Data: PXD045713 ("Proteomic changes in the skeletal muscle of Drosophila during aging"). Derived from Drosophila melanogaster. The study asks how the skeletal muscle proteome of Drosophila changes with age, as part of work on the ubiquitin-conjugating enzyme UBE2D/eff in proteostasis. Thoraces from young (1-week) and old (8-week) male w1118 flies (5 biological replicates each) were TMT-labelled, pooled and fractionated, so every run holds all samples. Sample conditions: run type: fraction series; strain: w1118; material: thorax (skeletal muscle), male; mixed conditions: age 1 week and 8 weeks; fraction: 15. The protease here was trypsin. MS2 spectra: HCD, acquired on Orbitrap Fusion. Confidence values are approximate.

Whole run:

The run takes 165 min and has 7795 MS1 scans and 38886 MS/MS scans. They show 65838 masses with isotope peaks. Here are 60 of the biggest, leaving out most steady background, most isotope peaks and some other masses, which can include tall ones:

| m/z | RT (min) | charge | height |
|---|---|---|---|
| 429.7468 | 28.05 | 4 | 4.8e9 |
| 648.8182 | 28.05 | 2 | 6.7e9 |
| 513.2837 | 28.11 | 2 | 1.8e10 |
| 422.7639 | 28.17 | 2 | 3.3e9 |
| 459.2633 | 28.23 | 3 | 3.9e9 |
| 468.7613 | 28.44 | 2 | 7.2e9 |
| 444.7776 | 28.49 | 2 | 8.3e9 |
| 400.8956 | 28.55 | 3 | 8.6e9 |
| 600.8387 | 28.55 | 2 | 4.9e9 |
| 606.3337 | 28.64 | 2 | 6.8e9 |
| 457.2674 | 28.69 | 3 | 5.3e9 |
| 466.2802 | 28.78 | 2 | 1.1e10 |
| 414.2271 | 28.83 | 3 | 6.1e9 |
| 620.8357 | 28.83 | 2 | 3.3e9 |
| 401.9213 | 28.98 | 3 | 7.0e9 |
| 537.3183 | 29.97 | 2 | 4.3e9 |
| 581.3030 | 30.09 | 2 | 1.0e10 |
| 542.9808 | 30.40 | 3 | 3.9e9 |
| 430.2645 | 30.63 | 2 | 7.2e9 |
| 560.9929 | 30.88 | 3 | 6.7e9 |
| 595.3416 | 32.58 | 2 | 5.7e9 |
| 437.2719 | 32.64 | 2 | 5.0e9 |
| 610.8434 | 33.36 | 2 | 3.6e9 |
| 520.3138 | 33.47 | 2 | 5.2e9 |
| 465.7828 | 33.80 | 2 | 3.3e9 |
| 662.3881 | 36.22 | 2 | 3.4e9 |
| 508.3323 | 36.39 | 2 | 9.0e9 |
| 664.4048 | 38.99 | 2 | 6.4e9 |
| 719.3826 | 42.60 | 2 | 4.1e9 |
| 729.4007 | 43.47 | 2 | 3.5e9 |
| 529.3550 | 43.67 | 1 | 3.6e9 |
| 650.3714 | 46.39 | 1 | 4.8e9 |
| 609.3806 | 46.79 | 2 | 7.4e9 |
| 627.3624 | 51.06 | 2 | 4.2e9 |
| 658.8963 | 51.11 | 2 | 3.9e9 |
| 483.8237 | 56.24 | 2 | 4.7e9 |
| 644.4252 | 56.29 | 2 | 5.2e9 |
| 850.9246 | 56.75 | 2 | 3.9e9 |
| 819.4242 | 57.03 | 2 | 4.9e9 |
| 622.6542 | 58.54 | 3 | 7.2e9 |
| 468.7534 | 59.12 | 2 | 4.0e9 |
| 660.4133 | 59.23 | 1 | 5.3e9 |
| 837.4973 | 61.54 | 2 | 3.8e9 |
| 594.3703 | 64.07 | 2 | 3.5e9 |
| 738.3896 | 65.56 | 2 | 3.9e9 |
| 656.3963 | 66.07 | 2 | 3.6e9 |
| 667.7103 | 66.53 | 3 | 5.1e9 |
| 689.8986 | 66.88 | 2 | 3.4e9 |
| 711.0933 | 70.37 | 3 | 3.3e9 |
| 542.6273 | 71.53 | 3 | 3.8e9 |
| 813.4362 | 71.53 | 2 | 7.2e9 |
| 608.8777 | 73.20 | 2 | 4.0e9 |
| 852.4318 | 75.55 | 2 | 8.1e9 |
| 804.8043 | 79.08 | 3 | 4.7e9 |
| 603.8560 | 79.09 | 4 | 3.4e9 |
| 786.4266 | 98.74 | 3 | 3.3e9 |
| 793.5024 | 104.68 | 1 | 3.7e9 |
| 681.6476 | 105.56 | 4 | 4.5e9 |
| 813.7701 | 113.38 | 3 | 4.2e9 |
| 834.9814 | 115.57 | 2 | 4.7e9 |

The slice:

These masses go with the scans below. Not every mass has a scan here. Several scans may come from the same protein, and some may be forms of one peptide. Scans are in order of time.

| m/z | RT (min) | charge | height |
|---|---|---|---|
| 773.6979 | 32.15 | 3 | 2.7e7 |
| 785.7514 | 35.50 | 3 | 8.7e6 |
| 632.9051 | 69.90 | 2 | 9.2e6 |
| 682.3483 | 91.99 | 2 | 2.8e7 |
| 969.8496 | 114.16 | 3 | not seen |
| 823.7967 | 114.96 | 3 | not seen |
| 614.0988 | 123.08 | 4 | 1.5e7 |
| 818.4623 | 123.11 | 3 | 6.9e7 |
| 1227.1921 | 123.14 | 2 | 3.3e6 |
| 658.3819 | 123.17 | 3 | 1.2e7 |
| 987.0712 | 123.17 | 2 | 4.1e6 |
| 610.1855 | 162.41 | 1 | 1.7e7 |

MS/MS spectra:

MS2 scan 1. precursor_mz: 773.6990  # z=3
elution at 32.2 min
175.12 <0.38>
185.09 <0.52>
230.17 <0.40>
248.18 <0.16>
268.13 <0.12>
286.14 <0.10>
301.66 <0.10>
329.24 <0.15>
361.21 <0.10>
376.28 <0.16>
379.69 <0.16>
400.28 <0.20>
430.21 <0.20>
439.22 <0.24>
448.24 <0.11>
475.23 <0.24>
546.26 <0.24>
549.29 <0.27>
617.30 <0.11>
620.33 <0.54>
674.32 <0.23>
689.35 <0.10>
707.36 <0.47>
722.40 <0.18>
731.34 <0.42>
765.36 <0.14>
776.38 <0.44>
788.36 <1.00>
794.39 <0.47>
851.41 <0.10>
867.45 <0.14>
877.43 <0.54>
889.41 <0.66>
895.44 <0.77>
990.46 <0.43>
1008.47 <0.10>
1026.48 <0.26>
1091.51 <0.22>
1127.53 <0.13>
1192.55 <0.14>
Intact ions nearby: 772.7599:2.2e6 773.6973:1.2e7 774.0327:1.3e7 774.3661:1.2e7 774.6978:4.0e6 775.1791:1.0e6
Fragment assignments:
ion	m/z
y1	175.12
intact tag	230.17
b1	361.21
b2	448.24
y4	475.23
y5	546.26
b3	549.29
y6	617.30
b4	620.33
y7	674.32
b5-H2O	689.35
b5	707.36
y8	731.34
b6-H2O	776.38
y9	788.36
b6	794.39
a7	867.45
b7-H2O	877.43
y10	889.41
b7	895.44
y11	990.46
b8-H2O	1008.47
b8	1026.48
y12	1091.51
b9	1127.53
y13	1192.55
Top candidate: (tmt)-MSTASSTMTTTTTGGGAAGNER (confidence 0.99)

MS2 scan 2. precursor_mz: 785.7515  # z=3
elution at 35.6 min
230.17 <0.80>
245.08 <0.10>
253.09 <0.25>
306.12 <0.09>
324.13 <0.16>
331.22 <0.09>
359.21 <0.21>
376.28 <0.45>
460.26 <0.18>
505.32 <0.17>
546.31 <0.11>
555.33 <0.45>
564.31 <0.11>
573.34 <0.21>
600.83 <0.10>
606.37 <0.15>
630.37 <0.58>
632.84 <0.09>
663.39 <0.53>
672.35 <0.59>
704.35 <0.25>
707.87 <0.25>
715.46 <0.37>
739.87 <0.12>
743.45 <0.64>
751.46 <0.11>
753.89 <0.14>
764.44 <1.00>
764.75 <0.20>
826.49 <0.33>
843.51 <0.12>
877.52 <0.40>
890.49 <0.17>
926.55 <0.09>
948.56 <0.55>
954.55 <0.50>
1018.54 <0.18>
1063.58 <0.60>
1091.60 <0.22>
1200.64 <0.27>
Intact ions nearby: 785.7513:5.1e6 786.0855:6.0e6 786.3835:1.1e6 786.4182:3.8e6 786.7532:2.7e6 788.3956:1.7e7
Fragment assignments:
ion	m/z
intact tag	230.17
internal HD	253.09
internal HDA	324.13
a1	331.22
b1	359.21
y1	376.28
b2	460.26
y2	505.32
b3-H2O	555.33
b3	573.34
y9^2	600.83
y3	606.37
b4	630.37
y4	663.39
b10^2	704.35
a5	715.46
b11^2	739.87
b5	743.45
y5	764.44
b6-CH4SO	826.49
y6	877.52
b6	890.49
y7	948.56
b7-CH4SO	954.55
b7	1018.54
y8	1063.58
b8-CH4SO	1091.60
y9	1200.64
Top candidate: (tmt)-ETLGIM(ox)QHHDAITGTEK(tmt) (confidence 0.99)

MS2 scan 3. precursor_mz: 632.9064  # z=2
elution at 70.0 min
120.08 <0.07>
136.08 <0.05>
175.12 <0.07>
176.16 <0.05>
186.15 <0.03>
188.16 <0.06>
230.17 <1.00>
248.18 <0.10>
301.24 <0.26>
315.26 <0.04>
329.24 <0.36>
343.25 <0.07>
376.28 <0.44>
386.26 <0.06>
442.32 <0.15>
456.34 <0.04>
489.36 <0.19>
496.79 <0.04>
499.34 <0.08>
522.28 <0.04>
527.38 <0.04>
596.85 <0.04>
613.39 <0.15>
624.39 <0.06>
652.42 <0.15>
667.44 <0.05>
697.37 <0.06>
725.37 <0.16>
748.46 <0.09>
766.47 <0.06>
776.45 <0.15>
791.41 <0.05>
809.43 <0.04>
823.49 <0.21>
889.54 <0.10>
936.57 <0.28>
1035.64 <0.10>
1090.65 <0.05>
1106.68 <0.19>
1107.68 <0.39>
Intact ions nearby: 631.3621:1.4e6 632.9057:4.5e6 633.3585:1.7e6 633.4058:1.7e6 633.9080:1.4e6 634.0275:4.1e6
Fragment assignments:
ion	m/z
Imm-Y	136.08
intact tag	230.17
a1	301.24
b1	329.24
y1	376.28
b2	442.32
y2	489.36
b3	499.34
b4	613.39
parent-NH3^2	624.39
y3	652.42
y4-H2O	748.46
y4	766.47
b5	776.45
y5	823.49
b6	889.54
y6	936.57
Top candidate: (tmt)-VLGNYLK(tmt) (confidence 0.99)

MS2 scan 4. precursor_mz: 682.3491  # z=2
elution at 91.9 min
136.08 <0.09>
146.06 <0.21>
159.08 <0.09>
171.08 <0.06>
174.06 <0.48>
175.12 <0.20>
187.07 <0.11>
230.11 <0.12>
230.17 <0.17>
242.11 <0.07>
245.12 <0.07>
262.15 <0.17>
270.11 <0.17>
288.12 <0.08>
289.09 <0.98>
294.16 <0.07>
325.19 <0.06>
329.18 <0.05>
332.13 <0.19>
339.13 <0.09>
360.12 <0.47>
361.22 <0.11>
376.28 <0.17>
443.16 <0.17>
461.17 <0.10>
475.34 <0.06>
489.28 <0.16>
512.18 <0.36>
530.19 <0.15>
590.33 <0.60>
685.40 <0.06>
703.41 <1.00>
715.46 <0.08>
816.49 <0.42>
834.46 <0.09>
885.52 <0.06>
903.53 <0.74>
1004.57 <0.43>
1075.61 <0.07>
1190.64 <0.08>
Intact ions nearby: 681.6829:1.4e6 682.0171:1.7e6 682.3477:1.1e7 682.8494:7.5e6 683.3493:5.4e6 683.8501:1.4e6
Fragment assignments:
ion	m/z
a1	146.06
internal DA-CO	159.08
b1	174.06
y1	175.12
internal DA	187.07
internal TQ	230.11
y2-NH3	245.12
y2	262.15
internal DAT-H2O	270.11
internal DAT	288.12
b2	289.09
internal TQV	329.18
a3	332.13
b3	360.12
y3	361.22
b4-H2O	443.16
b4	461.17
y4	489.28
b5-H2O	530.19
y5	590.33
y6-H2O	685.40
y6	703.41
y7	816.49
y8-H2O	885.52
y8	903.53
y9	1004.57
y10	1075.61
y11	1190.64
Top candidate: (ac)-MDATSIITQVSR (confidence 0.99)

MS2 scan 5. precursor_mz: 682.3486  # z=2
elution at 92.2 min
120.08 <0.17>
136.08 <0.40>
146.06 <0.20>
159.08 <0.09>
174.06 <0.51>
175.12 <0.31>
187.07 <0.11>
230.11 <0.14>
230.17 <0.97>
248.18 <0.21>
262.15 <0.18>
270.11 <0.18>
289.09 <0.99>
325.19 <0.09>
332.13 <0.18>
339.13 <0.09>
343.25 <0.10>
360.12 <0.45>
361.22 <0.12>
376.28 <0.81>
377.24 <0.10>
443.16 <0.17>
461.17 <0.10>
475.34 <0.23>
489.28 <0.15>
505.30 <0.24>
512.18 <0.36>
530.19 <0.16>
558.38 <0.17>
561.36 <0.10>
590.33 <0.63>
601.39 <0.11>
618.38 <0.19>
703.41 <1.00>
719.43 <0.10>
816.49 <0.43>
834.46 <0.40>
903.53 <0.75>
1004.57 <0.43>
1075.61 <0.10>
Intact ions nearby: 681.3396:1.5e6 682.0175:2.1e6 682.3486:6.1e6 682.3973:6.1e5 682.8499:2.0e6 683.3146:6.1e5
Same precursor as scan 4 and at about the same time. Shared peaks include scan 4's y3, y4, y5, y6, y7, y8, y9 and y10.
Fragment assignments:
ion	m/z
a1	146.06
internal DA-CO	159.08
b1	174.06
y1	175.12
internal DA	187.07
internal TQ	230.11
y2	262.15
b2	289.09
a3	332.13
b3	360.12
y3	361.22
b4-H2O	443.16
b4	461.17
y4	489.28
b5-H2O	530.19
y5	590.33
y6	703.41
y7	816.49
y8	903.53
y9	1004.57
y10	1075.61
Top candidate: (ac)-MDATSIITQVSR (confidence 0.99)

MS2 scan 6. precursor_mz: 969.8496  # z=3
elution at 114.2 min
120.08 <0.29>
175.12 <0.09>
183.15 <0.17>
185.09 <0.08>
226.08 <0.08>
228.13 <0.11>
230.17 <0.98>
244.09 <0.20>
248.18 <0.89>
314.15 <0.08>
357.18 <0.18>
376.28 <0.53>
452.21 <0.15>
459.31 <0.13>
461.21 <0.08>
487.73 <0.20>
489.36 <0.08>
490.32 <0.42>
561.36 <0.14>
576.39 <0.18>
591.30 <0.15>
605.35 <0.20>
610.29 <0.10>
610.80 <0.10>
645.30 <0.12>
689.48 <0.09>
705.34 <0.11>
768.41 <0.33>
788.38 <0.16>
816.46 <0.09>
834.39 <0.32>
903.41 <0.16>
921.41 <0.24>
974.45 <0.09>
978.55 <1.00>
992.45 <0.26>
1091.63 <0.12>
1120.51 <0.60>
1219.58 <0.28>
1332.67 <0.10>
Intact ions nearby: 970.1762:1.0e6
Fragment assignments:
ion	m/z
internal NE-H2O	226.08
internal QV	228.13
intact tag	230.17
internal NE	244.09
internal LNE	357.18
y1	376.28
y2	490.32
b3	591.30
y3	605.35
b5	705.34
y4	768.41
b6	834.39
b7-H2O	903.41
b7	921.41
b8-H2O	974.45
y6	978.55
b8	992.45
y7	1091.63
b9	1120.51
b10	1219.58
b11	1332.67
Top candidate: (tmt)-TMEGGESAQVLNELQIPIYDNK(tmt) (confidence 0.99)

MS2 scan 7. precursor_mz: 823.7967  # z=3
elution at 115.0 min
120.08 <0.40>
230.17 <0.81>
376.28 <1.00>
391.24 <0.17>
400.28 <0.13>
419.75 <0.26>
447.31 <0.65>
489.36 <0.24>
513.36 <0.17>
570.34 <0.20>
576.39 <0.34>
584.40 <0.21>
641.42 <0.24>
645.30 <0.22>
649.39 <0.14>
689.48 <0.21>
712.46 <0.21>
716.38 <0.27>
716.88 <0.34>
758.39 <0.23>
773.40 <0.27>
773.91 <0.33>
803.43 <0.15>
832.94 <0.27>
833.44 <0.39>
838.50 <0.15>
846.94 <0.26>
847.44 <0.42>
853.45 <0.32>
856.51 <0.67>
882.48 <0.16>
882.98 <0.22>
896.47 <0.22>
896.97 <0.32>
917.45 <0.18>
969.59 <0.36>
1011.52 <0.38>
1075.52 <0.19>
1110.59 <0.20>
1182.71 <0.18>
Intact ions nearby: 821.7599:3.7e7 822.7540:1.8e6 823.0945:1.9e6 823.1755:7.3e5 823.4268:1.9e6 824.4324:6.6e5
Fragment assignments:
ion	m/z
intact tag	230.17
b2	400.28
b3	513.36
y5-CH4SO	570.34
b4	584.40
b5	641.42
b6	712.46
b8-H2O	838.50
y8-CH4SO	853.45
b8	856.51
y8	917.45
b9	969.59
y10-CH4SO	1011.52
y10	1075.52
y11-CH4SO	1110.59
b12	1182.71
Top candidate: (tmt)-VALAGASGLVGGIVGTPADM(ox)VNVR (confidence 0.90)

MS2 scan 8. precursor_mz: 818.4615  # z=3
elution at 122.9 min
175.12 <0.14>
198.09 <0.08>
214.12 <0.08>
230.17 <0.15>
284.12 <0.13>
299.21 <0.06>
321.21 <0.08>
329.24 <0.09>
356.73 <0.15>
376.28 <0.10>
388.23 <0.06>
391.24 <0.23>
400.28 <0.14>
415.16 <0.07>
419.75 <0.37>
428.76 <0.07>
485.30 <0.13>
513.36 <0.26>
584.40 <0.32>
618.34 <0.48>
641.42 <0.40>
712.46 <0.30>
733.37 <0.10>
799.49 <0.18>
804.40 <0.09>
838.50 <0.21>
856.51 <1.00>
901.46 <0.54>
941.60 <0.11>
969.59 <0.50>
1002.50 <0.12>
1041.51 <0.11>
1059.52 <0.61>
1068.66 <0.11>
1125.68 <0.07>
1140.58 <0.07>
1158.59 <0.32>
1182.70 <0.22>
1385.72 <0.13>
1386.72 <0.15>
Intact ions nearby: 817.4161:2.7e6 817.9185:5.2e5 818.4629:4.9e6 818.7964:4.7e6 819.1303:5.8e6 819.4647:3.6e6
Relative to scan 7, this peptide measures about 16.01 Da lighter. Recurring here: that scan's b2, b3, b4, b5, b6, b8, b9 and b12. Moved by the same mass: that scan's y8 to 901.46, y10 to 1059.52.
Fragment assignments:
ion	m/z
y1	175.12
internal VN	214.12
intact tag	230.17
internal PAD	284.12
b1	329.24
y3	388.23
b2	400.28
internal PADM	415.16
b3	513.36
b4	584.40
y5	618.34
b5	641.42
b6	712.46
y6	733.37
b7	799.49
y7	804.40
b8-H2O	838.50
b8	856.51
y8	901.46
a9	941.60
b9	969.59
y9	1002.50
y10-H2O	1041.51
y10	1059.52
b10	1068.66
b11	1125.68
y11-H2O	1140.58
y11	1158.59
b12	1182.70
y14	1385.72
y14 M+1	1386.72
Top candidate: (tmt)-VALAGASGLVGGIVGTPADMVNVR (confidence 0.99)

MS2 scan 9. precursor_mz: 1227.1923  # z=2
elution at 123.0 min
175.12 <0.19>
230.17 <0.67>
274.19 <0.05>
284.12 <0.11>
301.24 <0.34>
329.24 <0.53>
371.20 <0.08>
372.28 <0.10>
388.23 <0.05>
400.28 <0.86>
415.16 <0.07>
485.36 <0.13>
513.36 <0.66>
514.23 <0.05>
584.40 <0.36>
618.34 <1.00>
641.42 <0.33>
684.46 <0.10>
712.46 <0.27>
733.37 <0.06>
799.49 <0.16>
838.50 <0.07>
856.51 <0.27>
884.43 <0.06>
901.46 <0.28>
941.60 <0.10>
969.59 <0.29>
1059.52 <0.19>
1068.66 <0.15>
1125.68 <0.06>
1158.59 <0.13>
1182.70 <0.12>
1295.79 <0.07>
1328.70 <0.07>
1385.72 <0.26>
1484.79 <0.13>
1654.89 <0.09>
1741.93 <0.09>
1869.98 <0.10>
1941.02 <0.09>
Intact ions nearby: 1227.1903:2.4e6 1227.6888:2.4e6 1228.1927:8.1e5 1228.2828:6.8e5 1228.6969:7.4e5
Same neutral mass as scan 8, at another charge and at about the same time. Recurring here: that scan's y1, y3, y5, y6, y8, y10, y11 and y14.
Fragment assignments:
ion	m/z
y1	175.12
intact tag	230.17
y2	274.19
internal PAD	284.12
a1	301.24
b1	329.24
y3-NH3	371.20
a2	372.28
y3	388.23
b2	400.28
internal PADM	415.16
a3	485.36
b3	513.36
internal PADMV	514.23
b4	584.40
y5	618.34
b5	641.42
a6	684.46
b6	712.46
y6	733.37
b7	799.49
b8-H2O	838.50
b8	856.51
y8-NH3	884.43
y8	901.46
a9	941.60
b9	969.59
y10	1059.52
b10	1068.66
b11	1125.68
y11	1158.59
b12	1182.70
b13	1295.79
y13	1328.70
y14	1385.72
y15	1484.79
y17	1654.89
y18	1741.93
y20	1869.98
y21	1941.02
Top candidate: (tmt)-VALAGASGLVGGIVGTPADMVNVR (confidence 0.99)

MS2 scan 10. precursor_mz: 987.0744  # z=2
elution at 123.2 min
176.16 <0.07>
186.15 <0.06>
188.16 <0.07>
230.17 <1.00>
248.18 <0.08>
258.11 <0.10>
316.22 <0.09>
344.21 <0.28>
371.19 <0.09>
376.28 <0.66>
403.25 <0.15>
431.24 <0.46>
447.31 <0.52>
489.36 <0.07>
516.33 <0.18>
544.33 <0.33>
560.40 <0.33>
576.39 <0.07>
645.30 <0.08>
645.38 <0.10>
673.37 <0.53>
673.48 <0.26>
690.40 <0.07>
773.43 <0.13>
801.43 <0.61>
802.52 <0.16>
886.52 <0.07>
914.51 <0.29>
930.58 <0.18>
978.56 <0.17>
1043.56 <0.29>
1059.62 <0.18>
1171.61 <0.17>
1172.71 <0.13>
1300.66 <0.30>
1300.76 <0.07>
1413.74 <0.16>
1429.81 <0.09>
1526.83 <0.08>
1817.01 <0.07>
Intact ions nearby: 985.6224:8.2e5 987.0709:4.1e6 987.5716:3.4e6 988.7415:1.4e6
Fragment assignments:
ion	m/z
intact tag	230.17
internal EQ	258.11
a1	316.22
b1	344.21
internal IEQ	371.19
y1	376.28
a2	403.25
b2	431.24
y2	447.31
a3	516.33
b3	544.33
y3	560.40
a4	645.38
b4	673.37
y4	673.48
a5	773.43
b5	801.43
y5	802.52
a6	886.52
b6	914.51
y6	930.58
parent-NH3^2	978.56
b7	1043.56
y7	1059.62
b8	1171.61
y8	1172.71
b9	1300.66
y9	1300.76
b10	1413.74
y10	1429.81
b11	1526.83
Top candidate: (tmt)-NSIEQLEQELLAK(tmt) (confidence 0.99)

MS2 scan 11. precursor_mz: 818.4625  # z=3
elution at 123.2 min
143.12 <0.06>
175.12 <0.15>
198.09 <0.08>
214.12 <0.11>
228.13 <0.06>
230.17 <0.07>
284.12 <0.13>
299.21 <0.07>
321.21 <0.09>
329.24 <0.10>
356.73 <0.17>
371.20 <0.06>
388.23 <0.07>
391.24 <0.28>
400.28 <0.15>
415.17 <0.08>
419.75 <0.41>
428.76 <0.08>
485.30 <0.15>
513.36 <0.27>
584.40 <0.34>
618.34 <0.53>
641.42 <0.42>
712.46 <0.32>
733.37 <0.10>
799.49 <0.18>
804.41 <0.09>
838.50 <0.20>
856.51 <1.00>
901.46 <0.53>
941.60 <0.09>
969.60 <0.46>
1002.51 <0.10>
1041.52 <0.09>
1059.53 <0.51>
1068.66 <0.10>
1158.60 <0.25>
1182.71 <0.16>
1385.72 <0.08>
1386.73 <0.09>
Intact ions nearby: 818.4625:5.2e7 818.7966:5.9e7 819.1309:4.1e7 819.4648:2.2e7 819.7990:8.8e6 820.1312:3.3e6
Same precursor as scan 8 and at about the same time. Shared peaks include that scan's y5, y6, y7, y8, y9, y10, y11 and y14.
Fragment assignments:
ion	m/z
y1	175.12
internal VN	214.12
internal GGI	228.13
intact tag	230.17
internal PAD	284.12
b1	329.24
y3-NH3	371.20
y3	388.23
b2	400.28
internal PADM	415.17
b3	513.36
b4	584.40
y5	618.34
b5	641.42
b6	712.46
y6	733.37
b7	799.49
y7	804.41
b8-H2O	838.50
b8	856.51
y8	901.46
a9	941.60
b9	969.60
y9	1002.51
y10-H2O	1041.52
y10	1059.53
b10	1068.66
y11	1158.60
b12	1182.71
y14	1385.72
y14 M+1	1386.73
Top candidate: (tmt)-VALAGASGLVGGIVGTPADMVNVR (confidence 0.99)

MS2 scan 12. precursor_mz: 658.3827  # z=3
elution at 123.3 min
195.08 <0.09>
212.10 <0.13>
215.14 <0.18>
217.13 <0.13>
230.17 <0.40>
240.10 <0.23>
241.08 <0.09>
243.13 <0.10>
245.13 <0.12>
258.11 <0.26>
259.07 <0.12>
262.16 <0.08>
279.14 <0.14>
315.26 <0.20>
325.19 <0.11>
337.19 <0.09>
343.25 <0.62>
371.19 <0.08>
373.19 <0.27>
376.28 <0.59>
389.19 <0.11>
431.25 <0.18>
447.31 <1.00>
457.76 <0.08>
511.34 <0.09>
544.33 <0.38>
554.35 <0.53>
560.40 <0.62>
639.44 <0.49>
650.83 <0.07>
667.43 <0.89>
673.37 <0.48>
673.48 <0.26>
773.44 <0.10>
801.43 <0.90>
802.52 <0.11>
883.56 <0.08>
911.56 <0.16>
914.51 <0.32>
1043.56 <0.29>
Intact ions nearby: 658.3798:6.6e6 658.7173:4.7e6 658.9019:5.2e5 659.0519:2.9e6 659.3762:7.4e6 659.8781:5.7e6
Same neutral mass as scan 10, at another charge and at about the same time. Shared peaks include that scan's b5, b6, b7, y1, y2, y3, y4 and y5.
Fragment assignments:
ion	m/z
internal IE-CO	215.14
intact tag	230.17
internal EQ-H2O	240.10
internal IE	243.13
internal EQ	258.11
internal IEQ	371.19
y1	376.28
b2	431.25
y2	447.31
b3	544.33
y3	560.40
b4	673.37
y4	673.48
a5	773.44
b5	801.43
y5	802.52
b6	914.51
b7	1043.56
Top candidate: (tmt)-NSIEQLEQELLAK(tmt) (confidence 0.99)

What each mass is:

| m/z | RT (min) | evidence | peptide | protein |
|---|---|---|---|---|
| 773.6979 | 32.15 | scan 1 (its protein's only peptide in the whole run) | (tmt)-MSTASSTMTTTTTGGGAAGNER | Abi (rests on one peptide) |
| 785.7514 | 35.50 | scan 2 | (tmt)-ETLGIM(ox)QHHDAITGTEK(tmt) | LManII |
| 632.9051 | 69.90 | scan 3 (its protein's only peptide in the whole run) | (tmt)-VLGNYLK(tmt) | Phk-3 (rests on one peptide) |
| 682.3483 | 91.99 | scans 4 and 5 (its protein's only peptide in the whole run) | (ac)-MDATSIITQVSR | hzg (rests on one peptide) |
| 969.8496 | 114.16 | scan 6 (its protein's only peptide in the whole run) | (tmt)-TMEGGESAQVLNELQIPIYDNK(tmt) | CLIP domain-containing serine protease (Q8SXG6) (rests on one peptide) |
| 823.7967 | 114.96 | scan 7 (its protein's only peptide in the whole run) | (tmt)-VALAGASGLVGGIVGTPADM(ox)VNVR | Dic1 (rests on one peptide) |
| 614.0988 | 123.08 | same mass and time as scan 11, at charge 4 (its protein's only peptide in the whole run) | (tmt)-VALAGASGLVGGIVGTPADMVNVR | Dic1 (rests on one peptide) |
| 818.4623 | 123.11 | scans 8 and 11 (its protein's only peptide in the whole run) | (tmt)-VALAGASGLVGGIVGTPADMVNVR | Dic1 (rests on one peptide) |
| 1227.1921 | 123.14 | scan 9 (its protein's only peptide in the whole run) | (tmt)-VALAGASGLVGGIVGTPADMVNVR | Dic1 (rests on one peptide) |
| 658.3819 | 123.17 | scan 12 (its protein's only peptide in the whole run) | (tmt)-NSIEQLEQELLAK(tmt) | CG9951 (rests on one peptide) |
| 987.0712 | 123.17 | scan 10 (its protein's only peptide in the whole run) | (tmt)-NSIEQLEQELLAK(tmt) | CG9951 (rests on one peptide) |
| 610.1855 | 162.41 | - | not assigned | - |